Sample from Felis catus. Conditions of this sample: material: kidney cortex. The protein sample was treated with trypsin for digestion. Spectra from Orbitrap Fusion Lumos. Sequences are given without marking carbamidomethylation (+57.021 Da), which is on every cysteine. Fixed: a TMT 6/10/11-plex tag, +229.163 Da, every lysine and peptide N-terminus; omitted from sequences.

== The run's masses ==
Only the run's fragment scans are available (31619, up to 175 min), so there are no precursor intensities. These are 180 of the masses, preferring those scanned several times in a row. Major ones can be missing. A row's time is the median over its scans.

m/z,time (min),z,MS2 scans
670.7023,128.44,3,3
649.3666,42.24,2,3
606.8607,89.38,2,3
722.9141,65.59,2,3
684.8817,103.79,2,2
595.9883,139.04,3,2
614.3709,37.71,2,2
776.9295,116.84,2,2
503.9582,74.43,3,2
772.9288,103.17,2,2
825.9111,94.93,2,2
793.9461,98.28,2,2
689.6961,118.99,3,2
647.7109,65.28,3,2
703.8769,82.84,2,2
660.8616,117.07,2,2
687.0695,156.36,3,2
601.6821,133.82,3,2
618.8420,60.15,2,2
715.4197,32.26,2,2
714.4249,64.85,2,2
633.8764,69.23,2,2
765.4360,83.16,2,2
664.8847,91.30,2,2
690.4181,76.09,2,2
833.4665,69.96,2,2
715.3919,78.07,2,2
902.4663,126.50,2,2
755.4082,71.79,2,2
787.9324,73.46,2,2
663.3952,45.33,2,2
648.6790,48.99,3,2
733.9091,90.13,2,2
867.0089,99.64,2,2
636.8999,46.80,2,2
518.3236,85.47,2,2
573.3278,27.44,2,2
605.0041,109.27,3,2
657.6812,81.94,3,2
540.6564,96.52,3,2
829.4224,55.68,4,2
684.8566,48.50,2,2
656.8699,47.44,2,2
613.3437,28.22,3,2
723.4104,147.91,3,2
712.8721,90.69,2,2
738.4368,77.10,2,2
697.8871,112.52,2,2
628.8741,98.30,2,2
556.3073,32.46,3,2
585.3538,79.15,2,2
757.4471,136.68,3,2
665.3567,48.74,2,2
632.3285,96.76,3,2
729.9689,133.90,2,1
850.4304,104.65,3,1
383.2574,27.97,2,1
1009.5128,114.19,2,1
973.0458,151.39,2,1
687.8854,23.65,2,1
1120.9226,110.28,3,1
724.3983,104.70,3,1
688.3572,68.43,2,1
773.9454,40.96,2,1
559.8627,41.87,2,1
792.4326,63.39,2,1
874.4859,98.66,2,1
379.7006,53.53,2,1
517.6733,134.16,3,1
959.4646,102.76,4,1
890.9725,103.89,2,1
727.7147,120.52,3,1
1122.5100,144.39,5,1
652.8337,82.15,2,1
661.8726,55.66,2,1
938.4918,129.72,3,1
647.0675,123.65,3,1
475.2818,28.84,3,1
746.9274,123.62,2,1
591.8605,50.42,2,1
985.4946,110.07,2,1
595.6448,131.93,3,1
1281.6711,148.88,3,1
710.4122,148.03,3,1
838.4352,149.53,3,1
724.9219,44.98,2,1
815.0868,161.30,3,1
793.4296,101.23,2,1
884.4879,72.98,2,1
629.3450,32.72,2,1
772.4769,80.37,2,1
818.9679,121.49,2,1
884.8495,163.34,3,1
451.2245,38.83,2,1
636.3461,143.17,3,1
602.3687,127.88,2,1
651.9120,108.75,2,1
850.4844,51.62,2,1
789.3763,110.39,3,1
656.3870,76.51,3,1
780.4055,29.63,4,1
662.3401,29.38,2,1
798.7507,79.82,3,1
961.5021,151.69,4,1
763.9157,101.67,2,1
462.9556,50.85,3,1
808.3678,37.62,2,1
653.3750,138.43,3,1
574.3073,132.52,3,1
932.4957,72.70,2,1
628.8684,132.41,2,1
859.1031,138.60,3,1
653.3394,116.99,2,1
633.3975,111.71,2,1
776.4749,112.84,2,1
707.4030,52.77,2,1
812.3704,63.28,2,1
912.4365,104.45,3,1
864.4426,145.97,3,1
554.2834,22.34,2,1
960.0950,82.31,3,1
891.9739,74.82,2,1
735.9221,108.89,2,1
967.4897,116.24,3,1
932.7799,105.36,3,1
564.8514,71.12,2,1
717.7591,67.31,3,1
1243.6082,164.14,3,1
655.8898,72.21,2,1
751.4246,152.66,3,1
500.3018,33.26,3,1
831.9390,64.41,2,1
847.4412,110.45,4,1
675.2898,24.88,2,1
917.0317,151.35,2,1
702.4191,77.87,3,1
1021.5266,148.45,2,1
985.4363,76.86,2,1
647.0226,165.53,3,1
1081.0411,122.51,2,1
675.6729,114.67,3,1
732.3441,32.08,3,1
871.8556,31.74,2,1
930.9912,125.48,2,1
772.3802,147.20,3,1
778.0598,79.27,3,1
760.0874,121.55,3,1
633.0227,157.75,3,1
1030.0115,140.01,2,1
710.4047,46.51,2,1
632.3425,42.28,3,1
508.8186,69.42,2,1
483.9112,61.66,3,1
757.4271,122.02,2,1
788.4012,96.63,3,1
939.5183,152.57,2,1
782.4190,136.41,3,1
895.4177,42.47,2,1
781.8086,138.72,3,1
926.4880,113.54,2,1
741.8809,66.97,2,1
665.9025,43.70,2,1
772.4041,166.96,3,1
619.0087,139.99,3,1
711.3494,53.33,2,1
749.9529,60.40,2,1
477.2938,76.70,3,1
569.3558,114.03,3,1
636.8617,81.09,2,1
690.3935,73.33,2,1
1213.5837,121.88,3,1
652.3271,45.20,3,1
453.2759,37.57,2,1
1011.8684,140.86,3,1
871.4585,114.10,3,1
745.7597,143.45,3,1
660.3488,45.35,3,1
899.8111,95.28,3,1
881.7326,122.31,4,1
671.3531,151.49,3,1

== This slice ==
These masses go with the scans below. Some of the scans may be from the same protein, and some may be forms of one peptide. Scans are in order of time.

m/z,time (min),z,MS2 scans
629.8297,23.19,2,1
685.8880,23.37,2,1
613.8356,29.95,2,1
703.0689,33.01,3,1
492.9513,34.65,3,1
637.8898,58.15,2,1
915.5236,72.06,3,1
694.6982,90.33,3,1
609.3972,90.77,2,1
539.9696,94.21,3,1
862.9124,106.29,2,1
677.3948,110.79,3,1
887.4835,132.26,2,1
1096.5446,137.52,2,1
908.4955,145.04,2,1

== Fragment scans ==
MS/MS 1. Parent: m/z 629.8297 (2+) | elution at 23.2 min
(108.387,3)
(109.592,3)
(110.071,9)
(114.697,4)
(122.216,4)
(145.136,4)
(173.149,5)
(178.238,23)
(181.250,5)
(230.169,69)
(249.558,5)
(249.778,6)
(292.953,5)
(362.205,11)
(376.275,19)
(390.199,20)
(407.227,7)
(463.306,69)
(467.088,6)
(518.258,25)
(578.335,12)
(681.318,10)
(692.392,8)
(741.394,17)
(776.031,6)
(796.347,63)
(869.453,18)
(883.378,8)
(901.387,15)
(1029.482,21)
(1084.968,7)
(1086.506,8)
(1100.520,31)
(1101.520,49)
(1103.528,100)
Top candidate: ASM[+15.9949]M[+15.9949]NSK, probability 0.85 or anything else, probability 0.15
Annotation:
230.169	cleaved tag
463.306	y2
796.347	b5
376.275	y1
883.378	b6

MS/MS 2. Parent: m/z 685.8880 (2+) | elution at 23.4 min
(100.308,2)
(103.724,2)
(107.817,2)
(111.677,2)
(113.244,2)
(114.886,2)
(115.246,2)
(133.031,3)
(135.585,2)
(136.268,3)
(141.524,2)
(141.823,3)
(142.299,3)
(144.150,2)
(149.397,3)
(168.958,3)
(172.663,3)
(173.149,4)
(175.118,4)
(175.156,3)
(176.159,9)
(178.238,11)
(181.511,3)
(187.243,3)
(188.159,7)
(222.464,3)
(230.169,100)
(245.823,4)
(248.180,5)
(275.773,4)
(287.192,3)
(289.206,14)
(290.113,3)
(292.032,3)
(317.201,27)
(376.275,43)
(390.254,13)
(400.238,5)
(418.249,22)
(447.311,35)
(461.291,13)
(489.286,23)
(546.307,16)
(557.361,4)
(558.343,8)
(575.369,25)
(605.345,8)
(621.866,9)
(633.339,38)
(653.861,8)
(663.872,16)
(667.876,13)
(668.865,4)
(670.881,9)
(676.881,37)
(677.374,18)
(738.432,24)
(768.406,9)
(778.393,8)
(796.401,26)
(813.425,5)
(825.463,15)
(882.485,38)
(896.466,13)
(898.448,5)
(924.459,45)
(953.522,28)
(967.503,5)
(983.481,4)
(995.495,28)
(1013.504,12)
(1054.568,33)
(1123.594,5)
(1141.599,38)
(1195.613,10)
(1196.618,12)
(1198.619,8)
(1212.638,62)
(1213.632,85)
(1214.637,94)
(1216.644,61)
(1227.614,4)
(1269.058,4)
Top candidate: STAGSYQAK, probability 0.99
Annotation:
230.169	cleaved tag
924.459	b7
376.275	y1
882.485	y6
633.339	b5
676.881	p-H2O(2+)
447.311	y2
1054.568	y8
953.522	y7
995.495	b8
317.201	b1
796.401	b6
575.369	y3
738.432	y4
489.286	b3
418.249	b2
677.374	p-NH3(2+)
546.307	b4
825.463	y5
289.206	a1
896.466	a7
461.291	a3
390.254	a2
768.406	a6
778.393	b6-H2O
558.343	y3-NH3
605.345	a5
967.503	a8
400.238	b2-H2O
557.361	y3-H2O

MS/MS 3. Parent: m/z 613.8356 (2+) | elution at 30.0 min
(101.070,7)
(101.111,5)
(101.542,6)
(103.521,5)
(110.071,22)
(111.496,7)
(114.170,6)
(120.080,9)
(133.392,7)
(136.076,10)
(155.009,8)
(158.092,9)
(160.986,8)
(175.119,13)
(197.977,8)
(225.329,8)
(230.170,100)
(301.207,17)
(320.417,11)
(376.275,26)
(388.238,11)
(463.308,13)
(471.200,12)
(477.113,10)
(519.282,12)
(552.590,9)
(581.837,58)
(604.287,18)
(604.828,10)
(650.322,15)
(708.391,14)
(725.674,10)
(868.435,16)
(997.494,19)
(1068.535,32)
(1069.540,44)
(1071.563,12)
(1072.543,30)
Top candidate: ASMMNSK, probability 0.99
Annotation:
230.170	cleaved tag
376.275	y1
301.207	b1
650.322	b4
708.391	y4
463.308	y2
519.282	b3
388.238	b2
604.828	p-H2O(2+)

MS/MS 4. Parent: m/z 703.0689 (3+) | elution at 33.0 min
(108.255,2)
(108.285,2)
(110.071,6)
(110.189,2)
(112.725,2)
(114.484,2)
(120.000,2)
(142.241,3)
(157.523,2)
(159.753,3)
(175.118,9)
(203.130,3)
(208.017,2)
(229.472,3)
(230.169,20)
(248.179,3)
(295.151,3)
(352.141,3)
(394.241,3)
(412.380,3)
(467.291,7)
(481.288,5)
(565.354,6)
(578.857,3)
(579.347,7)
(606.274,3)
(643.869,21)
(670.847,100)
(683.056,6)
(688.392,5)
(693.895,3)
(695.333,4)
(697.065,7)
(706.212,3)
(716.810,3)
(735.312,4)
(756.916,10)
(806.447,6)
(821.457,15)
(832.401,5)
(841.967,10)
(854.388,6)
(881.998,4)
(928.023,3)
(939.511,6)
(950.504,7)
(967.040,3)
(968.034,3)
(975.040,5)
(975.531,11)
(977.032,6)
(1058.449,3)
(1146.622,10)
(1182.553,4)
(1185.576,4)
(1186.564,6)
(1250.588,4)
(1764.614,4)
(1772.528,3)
Top candidate: DTGKTPVEPEVAIHR, probability 0.99
Annotation:
643.869	b8(2+)
230.169	cleaved tag
821.457	y7
841.967	b12(2+)
1146.622	y10
756.916	b10(2+)
175.118	y1
579.347	b7(2+)
950.504	y8
697.065	p-H2O(3+)
110.071	imm. H
806.447	b11(2+)
481.288	b5(2+)
881.998	y14(2+)
967.040	b14(2+)
295.151	y2-NH3

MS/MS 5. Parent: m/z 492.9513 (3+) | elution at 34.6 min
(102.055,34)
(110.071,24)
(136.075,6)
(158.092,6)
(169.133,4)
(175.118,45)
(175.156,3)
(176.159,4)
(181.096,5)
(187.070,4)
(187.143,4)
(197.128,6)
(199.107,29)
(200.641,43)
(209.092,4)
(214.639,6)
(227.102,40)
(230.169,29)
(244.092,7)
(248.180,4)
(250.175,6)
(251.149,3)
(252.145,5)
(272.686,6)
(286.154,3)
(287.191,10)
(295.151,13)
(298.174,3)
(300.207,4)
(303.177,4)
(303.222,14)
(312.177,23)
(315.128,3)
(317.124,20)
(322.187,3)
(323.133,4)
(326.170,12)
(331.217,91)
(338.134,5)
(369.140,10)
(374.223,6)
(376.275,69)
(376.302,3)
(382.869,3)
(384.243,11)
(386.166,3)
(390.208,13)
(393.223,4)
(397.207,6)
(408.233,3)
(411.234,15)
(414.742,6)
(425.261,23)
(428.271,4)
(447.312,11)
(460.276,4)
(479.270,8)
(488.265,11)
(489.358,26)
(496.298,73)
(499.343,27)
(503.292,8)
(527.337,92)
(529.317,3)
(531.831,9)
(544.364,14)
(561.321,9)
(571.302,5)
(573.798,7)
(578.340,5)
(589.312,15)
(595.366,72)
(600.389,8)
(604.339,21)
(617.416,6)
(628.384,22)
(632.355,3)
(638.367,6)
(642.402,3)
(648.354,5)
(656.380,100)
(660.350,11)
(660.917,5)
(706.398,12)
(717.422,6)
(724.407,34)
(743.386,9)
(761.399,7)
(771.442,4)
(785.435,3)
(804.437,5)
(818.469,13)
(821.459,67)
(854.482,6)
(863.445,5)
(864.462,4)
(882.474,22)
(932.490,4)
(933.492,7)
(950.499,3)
Against scan 4, the neutral mass is about 630.35 Da lighter. Recurring here: scan 4's y1, y7 and y8.
Top candidate: TPVEPEVAIHR, probability 0.99
Annotation:
656.380	b4
527.337	b3
331.217	b1
496.298	y4
595.366	y5
821.459	y7
175.118	y1
227.102	int(EP)
724.407	y6
102.055	imm. E
199.107	int(EP-CO)
230.169	cleaved tag
499.343	a3
110.071	imm. H
312.177	y2
425.261	y3
882.474	b6
628.384	a4
411.234	y7(2+)
303.222	a1
295.151	y2-NH3
706.398	y6-H2O
326.170	int(PVE)
479.270	y4-NH3
397.207	int(PEVA)
158.092	y1-NH3
854.482	a6
197.128	int(PV)
638.367	b4-H2O
804.437	y7-NH3
578.340	y5-NH3
209.092	int(EP-H2O)
428.271	b2
932.490	y8-H2O
169.133	int(PV-CO)
864.462	b6-H2O
950.499	y8
322.187	int(AIH)
251.149	int(IH)
408.233	y3-NH3

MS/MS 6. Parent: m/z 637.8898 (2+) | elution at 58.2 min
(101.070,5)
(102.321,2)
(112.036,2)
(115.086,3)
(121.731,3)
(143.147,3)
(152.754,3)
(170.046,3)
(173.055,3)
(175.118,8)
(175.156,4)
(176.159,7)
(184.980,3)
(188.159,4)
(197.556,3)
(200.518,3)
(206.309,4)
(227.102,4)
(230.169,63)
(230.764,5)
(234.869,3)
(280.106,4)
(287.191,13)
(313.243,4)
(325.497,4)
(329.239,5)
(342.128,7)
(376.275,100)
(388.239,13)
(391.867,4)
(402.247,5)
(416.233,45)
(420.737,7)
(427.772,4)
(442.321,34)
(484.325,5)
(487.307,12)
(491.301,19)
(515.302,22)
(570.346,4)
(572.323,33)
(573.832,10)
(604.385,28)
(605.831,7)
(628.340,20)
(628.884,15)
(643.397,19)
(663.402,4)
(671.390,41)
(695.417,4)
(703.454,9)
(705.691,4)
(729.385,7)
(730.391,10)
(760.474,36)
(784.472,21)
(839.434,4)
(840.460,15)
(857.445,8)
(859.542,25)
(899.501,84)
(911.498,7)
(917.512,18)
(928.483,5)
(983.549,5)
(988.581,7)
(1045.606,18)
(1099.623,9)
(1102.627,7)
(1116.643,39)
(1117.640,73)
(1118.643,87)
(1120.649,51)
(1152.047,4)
Top candidate: GEVGVLDK, probability 0.99
Annotation:
376.275	y1
899.501	b7
230.169	cleaved tag
416.233	b2
671.390	b5
760.474	y5
572.323	b4
604.385	y3
859.542	y6
515.302	b3
784.472	b6
491.301	y2
643.397	a5
628.884	p-H2O(2+)
287.191	b1
388.239	a2
487.307	a3
703.454	y4
988.581	y7

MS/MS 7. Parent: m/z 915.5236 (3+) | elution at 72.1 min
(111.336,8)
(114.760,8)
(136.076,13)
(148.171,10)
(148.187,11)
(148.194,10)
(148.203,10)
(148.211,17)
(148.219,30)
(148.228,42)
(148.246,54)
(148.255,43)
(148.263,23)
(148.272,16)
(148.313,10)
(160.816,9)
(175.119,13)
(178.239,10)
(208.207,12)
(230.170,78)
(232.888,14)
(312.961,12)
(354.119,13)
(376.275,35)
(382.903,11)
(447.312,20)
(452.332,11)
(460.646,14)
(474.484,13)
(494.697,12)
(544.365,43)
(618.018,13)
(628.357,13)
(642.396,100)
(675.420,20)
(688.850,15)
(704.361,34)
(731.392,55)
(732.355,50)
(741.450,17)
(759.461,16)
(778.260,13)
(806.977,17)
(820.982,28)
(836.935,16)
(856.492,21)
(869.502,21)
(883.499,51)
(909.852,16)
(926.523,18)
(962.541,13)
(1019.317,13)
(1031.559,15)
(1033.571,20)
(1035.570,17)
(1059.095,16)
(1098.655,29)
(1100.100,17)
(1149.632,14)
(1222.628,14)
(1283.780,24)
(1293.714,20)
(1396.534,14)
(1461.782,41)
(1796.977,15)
Top candidate: NQGVIQGKPPYAASAEEVAK, probability 0.99
Annotation:
642.396	b8(2+)
230.170	cleaved tag
731.392	y12(2+)
883.499	b13-NH3(2+)
1461.782	y12
376.275	y1
820.982	b11(2+)
1283.780	b8
856.492	b12(2+)
869.502	b6
447.312	y2
1033.571	y8
675.420	y4
926.523	b7
1100.100	b17(2+)
1035.570	b16(2+)
741.450	b5
909.852	p-NH3(3+)
1059.095	y16(2+)
1149.632	b18(2+)
962.541	y7
136.076	imm. Y
628.357	b4

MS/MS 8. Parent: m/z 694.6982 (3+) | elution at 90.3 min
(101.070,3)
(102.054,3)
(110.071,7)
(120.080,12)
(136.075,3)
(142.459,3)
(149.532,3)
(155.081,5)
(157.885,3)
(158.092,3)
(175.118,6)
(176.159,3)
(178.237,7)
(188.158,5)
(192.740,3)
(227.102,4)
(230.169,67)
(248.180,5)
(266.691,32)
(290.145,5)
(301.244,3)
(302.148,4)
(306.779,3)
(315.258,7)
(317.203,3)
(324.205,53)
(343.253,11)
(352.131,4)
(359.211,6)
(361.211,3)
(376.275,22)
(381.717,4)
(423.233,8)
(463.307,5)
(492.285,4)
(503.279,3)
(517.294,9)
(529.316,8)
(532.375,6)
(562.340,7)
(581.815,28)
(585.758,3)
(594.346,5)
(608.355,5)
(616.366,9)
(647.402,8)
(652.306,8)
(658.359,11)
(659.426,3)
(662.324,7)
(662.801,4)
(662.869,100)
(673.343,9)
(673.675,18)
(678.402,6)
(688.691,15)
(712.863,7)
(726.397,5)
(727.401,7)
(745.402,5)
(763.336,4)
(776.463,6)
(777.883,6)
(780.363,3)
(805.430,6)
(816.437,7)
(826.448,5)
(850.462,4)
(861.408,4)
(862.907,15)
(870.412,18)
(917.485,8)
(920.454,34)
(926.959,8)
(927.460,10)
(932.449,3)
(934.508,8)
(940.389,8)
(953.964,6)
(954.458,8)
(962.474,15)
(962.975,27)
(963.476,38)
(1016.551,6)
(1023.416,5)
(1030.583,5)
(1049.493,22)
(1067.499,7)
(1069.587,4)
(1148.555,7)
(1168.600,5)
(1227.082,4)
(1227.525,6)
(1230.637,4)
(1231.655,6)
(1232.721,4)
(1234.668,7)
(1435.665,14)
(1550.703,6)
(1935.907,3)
Top candidate: LGEEFDEVTADDRK, probability 0.99
Annotation:
230.169	cleaved tag
324.205	y3(2+)
920.454	b6
266.691	y2(2+)
581.815	y8(2+)
376.275	y1
1049.493	b7
870.412	y13(2+)
688.691	p-H2O(3+)
1435.665	b11
120.080	imm. F
658.359	b4
343.253	b1
517.294	y7(2+)
934.508	y6
529.316	b3
647.402	y3
917.485	y6-NH3
1148.555	b8
712.863	y10(2+)
315.258	a1
816.437	y5-NH3
805.430	b5
1550.703	b12
532.375	y2
1016.551	y7-NH3
745.402	y4-NH3
861.408	y13-H2O(2+)
381.717	y4(2+)
102.054	imm. E

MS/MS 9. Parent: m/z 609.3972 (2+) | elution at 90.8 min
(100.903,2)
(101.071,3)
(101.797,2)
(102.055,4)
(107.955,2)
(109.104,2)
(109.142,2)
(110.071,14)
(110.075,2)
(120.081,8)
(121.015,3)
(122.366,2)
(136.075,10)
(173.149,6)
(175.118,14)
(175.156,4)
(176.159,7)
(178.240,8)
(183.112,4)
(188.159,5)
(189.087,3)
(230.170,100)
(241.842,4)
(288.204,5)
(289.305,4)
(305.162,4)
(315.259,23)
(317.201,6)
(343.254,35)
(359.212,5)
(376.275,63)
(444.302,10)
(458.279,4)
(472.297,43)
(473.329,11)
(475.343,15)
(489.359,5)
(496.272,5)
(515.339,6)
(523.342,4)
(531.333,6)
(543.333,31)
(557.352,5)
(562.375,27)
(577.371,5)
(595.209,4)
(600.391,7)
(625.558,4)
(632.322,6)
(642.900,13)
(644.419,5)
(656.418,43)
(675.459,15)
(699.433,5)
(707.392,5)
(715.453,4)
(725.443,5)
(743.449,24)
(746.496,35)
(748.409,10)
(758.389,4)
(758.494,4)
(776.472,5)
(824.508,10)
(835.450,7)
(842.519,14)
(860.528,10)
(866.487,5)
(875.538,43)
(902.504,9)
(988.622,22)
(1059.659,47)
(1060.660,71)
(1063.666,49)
Top candidate: LEALSVK, probability 0.99
Annotation:
230.170	cleaved tag
376.275	y1
656.418	b4
472.297	b2
875.538	y6
746.496	y5
343.254	b1
543.333	b3
562.375	y3
743.449	b5
315.259	a1
675.459	y4
475.343	y2
842.519	b6
824.508	b6-H2O
444.302	a2
600.391	p-H2O(2+)
515.339	a3
725.443	b5-H2O
715.453	a5
102.055	imm. E

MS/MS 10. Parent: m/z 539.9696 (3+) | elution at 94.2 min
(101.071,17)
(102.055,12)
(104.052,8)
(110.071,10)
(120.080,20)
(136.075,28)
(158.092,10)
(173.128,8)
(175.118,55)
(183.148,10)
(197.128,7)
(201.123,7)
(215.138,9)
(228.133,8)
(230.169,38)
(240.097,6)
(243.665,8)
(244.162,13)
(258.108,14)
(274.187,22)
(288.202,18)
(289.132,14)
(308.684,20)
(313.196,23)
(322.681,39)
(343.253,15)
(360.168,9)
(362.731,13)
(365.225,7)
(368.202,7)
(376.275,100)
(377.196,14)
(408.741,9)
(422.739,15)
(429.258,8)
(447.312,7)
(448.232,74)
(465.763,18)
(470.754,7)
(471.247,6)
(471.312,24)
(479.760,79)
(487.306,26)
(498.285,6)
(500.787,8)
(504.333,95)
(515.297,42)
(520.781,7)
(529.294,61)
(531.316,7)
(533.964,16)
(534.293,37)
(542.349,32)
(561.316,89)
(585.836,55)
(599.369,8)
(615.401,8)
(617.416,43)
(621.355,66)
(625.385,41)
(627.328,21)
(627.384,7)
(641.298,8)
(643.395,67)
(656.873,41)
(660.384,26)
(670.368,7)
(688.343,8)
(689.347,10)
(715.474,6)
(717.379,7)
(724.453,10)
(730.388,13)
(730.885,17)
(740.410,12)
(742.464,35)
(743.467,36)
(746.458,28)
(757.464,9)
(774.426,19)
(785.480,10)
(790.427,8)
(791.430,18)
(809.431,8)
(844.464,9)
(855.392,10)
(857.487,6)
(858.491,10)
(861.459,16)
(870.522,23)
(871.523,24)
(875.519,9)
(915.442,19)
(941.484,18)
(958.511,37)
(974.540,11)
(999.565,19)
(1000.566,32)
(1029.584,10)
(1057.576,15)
Top candidate: REELSNVLAAMR, probability 0.99
Annotation:
561.316	y5
479.760	b6(2+)
448.232	y4
621.355	b9(2+)
529.294	b7(2+)
175.118	y1
585.836	b8(2+)
656.873	b10(2+)
322.681	b3(2+)
230.169	cleaved tag
534.293	p-NH3(3+)
958.511	b6
660.384	y6
627.328	b3-NH3
774.426	y7
941.484	b6-NH3
533.964	p-H2O(3+)
861.459	y8
422.739	b5(2+)
1057.576	b7
289.132	y2-NH3
377.196	y3
102.055	imm. E
740.410	b4-NH3
974.540	y9
1029.584	a7
158.092	y1-NH3
844.464	b5
360.168	y3-NH3
104.052	imm. M
173.128	int(LS-CO)
520.781	b7-NH3(2+)
201.123	int(LS)
470.754	b6-H2O(2+)
498.285	b2-NH3
471.247	b6-NH3(2+)

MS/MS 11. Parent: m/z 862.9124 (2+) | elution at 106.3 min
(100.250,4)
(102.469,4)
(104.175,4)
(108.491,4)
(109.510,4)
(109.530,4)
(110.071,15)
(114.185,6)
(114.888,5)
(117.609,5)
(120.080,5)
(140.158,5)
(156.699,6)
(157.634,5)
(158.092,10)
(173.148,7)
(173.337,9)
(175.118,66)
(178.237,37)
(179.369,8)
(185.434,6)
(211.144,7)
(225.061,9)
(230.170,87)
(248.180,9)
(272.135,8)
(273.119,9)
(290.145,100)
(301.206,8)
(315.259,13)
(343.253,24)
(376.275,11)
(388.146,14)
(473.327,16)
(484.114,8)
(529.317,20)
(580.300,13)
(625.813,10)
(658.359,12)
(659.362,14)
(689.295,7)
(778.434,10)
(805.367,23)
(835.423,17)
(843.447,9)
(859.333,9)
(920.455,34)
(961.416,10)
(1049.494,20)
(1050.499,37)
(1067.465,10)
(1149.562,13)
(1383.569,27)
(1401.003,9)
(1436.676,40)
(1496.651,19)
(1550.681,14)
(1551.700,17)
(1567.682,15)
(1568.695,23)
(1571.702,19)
Relative to scan 8, the neutral mass is about 357.26 Da lighter. Shared peaks include that scan's b1, b3, b4, b6 and b7. Moved by the same mass: that scan's y2 to 175.118 (y1 here), y3 to 290.145 (y2 here).
Top candidate: LGEEFDEVTADDR, probability 0.99
Annotation:
290.145	y2
230.170	cleaved tag
175.118	y1
920.455	b6
343.253	b1
805.367	y7
1049.494	b7
529.317	b3
388.146	y3-NH3
315.259	a1
658.359	b4
158.092	y1-NH3
1067.465	y9
273.119	y2-NH3
272.135	y2-H2O
120.080	imm. F

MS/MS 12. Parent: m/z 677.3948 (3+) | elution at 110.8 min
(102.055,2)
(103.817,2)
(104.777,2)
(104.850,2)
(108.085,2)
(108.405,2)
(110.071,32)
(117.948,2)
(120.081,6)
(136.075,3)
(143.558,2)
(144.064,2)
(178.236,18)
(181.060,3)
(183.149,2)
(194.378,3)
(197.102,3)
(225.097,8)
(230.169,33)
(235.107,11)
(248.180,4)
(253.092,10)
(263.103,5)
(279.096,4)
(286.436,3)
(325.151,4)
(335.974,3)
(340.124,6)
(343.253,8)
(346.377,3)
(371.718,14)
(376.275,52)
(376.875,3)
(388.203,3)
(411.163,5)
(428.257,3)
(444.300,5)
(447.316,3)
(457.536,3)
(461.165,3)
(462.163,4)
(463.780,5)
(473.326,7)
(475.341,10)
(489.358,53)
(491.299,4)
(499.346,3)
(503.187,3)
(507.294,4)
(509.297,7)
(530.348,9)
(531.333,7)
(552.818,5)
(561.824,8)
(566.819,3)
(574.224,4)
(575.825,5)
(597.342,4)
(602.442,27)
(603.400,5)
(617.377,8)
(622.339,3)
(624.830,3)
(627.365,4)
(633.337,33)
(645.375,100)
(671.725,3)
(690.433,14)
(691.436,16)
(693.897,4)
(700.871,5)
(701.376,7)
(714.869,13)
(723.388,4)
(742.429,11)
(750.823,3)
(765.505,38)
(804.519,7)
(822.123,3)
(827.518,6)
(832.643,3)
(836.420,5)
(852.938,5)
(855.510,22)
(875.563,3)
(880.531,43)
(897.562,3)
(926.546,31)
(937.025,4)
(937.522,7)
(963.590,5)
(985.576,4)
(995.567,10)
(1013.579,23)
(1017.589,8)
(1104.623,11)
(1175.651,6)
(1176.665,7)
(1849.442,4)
Top candidate: LTSNPLASHDYILK, probability 0.99
Annotation:
645.375	b4
489.358	y2
376.275	y1
880.531	y5
765.505	y4
230.169	cleaved tag
633.337	b10(2+)
110.071	imm. H
926.546	b7
602.442	y3
1013.579	b8
855.510	b6
714.869	b11(2+)
742.429	b5
1104.623	y7
253.092	int(HD)
995.567	b8-H2O
225.097	int(SH)
617.377	a4
343.253	b1
1017.589	y6
531.333	b3
509.297	y6(2+)
827.518	a6
1175.651	y8
340.124	int(SHD)
575.825	b9(2+)
444.300	b2
411.163	int(ASHD)
552.818	y7(2+)
279.096	int(DY)
627.365	b4-H2O
136.075	imm. Y
566.819	b9-H2O(2+)
503.187	int(SHDY)
197.102	int(SH-CO)

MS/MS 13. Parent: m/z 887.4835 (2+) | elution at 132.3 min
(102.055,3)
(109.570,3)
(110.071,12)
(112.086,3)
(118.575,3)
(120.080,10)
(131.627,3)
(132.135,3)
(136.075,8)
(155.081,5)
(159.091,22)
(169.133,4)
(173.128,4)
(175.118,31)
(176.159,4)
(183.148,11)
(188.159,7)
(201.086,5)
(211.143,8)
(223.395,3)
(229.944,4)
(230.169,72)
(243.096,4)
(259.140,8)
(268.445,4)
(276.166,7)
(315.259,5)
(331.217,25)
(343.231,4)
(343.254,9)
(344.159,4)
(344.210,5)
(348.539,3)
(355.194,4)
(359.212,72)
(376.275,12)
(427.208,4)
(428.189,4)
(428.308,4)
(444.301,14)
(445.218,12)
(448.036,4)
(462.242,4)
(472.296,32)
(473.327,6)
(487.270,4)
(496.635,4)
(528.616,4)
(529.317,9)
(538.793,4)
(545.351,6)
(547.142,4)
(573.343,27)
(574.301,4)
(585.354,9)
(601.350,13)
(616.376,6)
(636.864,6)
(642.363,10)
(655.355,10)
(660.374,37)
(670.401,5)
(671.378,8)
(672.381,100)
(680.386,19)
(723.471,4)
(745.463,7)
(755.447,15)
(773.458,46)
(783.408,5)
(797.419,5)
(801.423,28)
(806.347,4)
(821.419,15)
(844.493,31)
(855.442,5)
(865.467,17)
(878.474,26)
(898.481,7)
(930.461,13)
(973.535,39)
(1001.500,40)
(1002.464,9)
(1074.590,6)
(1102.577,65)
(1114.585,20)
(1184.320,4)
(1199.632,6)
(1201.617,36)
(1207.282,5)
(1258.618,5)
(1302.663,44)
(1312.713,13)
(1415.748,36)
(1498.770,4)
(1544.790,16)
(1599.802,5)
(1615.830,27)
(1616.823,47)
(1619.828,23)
Top candidate: ELTSIAEEPLWTR, probability 0.99
Annotation:
672.381	y5
359.212	b1
230.169	cleaved tag
1102.577	b8
773.458	b5
1302.663	y11
1001.500	y8
973.535	b7
660.374	b4
1415.748	y12
1201.617	y10
472.296	b2
175.118	y1
844.493	b6
801.423	y6
573.343	b3
878.474	p-H2O(2+)
331.217	a1
159.091	imm. W
1114.585	y9
755.447	b5-H2O
444.301	a2
1312.713	b10
930.461	y7
445.218	y3-NH3
183.148	int(PL-CO)
655.355	y5-NH3
642.363	b4-H2O
211.143	int(PL)
259.140	y2-NH3
745.463	a5
276.166	y2
1199.632	b9
545.351	a3
1074.590	a8
201.086	int(AE)
783.408	y6-H2O
462.242	y3
102.055	imm. E
112.086	imm. R-NH3

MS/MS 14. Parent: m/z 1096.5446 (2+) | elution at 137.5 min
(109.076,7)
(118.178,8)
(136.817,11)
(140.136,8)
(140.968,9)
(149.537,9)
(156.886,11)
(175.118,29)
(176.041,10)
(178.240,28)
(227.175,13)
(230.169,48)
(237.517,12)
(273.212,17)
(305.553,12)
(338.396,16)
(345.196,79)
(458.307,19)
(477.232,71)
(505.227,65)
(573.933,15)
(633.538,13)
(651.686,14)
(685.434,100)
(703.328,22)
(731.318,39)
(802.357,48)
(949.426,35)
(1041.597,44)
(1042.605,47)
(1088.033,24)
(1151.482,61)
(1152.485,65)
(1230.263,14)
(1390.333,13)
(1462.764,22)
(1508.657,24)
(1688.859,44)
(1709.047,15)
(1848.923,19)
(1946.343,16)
Top candidate: DCPEAFSDIQDVQILGR, probability 0.99
Annotation:
685.434	y6
345.196	b1
477.232	a2
1152.485	b8 isotope
505.227	b2
1151.482	b8
802.357	b5
230.169	cleaved tag
1042.605	y9 isotope
1041.597	y9
731.318	b4
949.426	b6
175.118	y1
1088.033	p-NH3(2+)
703.328	a4
458.307	y4
227.175	int(IL)

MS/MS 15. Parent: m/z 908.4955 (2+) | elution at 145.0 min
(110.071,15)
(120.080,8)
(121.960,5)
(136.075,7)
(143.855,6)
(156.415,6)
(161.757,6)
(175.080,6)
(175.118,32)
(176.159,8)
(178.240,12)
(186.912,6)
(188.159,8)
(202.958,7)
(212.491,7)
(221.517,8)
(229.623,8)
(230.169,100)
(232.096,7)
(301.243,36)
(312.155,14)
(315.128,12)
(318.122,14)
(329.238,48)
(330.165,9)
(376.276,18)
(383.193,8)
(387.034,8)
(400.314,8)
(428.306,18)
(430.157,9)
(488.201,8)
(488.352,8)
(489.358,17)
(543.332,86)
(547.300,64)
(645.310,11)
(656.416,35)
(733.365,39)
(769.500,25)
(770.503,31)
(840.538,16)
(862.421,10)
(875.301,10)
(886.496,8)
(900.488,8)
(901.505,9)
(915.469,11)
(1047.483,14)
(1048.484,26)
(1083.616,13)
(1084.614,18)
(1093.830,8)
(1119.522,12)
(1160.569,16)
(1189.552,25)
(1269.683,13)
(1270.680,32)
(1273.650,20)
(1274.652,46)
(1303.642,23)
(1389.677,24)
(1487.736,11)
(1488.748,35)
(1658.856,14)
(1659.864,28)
Top candidate: VVDLLAQDADIVCR, probability 0.99
Annotation:
230.169	cleaved tag
543.332	b3
547.300	y4
329.238	b1
733.365	y6
301.243	a1
656.416	b4
175.118	y1
769.500	b5
1273.650	y11
428.306	b2
840.538	b6
1160.569	y10
1047.483	y9
318.122	y2-NH3
1269.683	b10
1083.616	b8
315.128	int(AQD)
1487.736	y13
430.157	int(QDAD)
400.314	a2

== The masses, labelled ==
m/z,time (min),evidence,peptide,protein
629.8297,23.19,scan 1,ASM[+15.9949]M[+15.9949]NSK,SERPING1
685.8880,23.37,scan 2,STAGSYQAK,PIPOX
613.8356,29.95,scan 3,ASMMNSK,SERPING1
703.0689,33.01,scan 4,DTGKTPVEPEVAIHR,RPS20
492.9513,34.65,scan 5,TPVEPEVAIHR,RPS20
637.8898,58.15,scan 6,GEVGVLDK,PIPOX
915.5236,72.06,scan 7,NQGVIQGKPPYAASAEEVAK,FAM120A
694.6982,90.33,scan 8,LGEEFDEVTADDRK,FABP4
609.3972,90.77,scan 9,LEALSVK,RANBP1
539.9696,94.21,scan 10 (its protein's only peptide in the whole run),REELSNVLAAMR,Large ribosomal subunit protein eL36 (A0ABI7WN83) (rests on one peptide)
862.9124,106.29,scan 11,LGEEFDEVTADDR,FABP4
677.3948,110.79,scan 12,LTSNPLASHDYILK,ERGIC1
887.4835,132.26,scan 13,ELTSIAEEPLWTR,SLC5A9
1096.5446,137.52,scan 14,DCPEAFSDIQDVQILGR,PIPOX
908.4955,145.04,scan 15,VVDLLAQDADIVCR,ADSS2

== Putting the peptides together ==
- Scans 2, 6 and 14: 3 peptides of FAD dependent oxidoreductase domain-containing protein (PIPOX, A0ABI8ALK1). These scans cover residues 137-144, 188-196 and 286-302 of its 392 residues.
- Scans 4 and 5: 2 peptides of Ribosomal protein S20 (RPS20, A0ABI7XY48). These scans cover residues 5-19 of its 195 residues.
- Scans 8 and 11: 2 peptides of Cytosolic fatty-acid binding proteins domain-containing protein (FABP4, A0ABI7W7X0). These scans cover residues 67-80 of its 132 residues.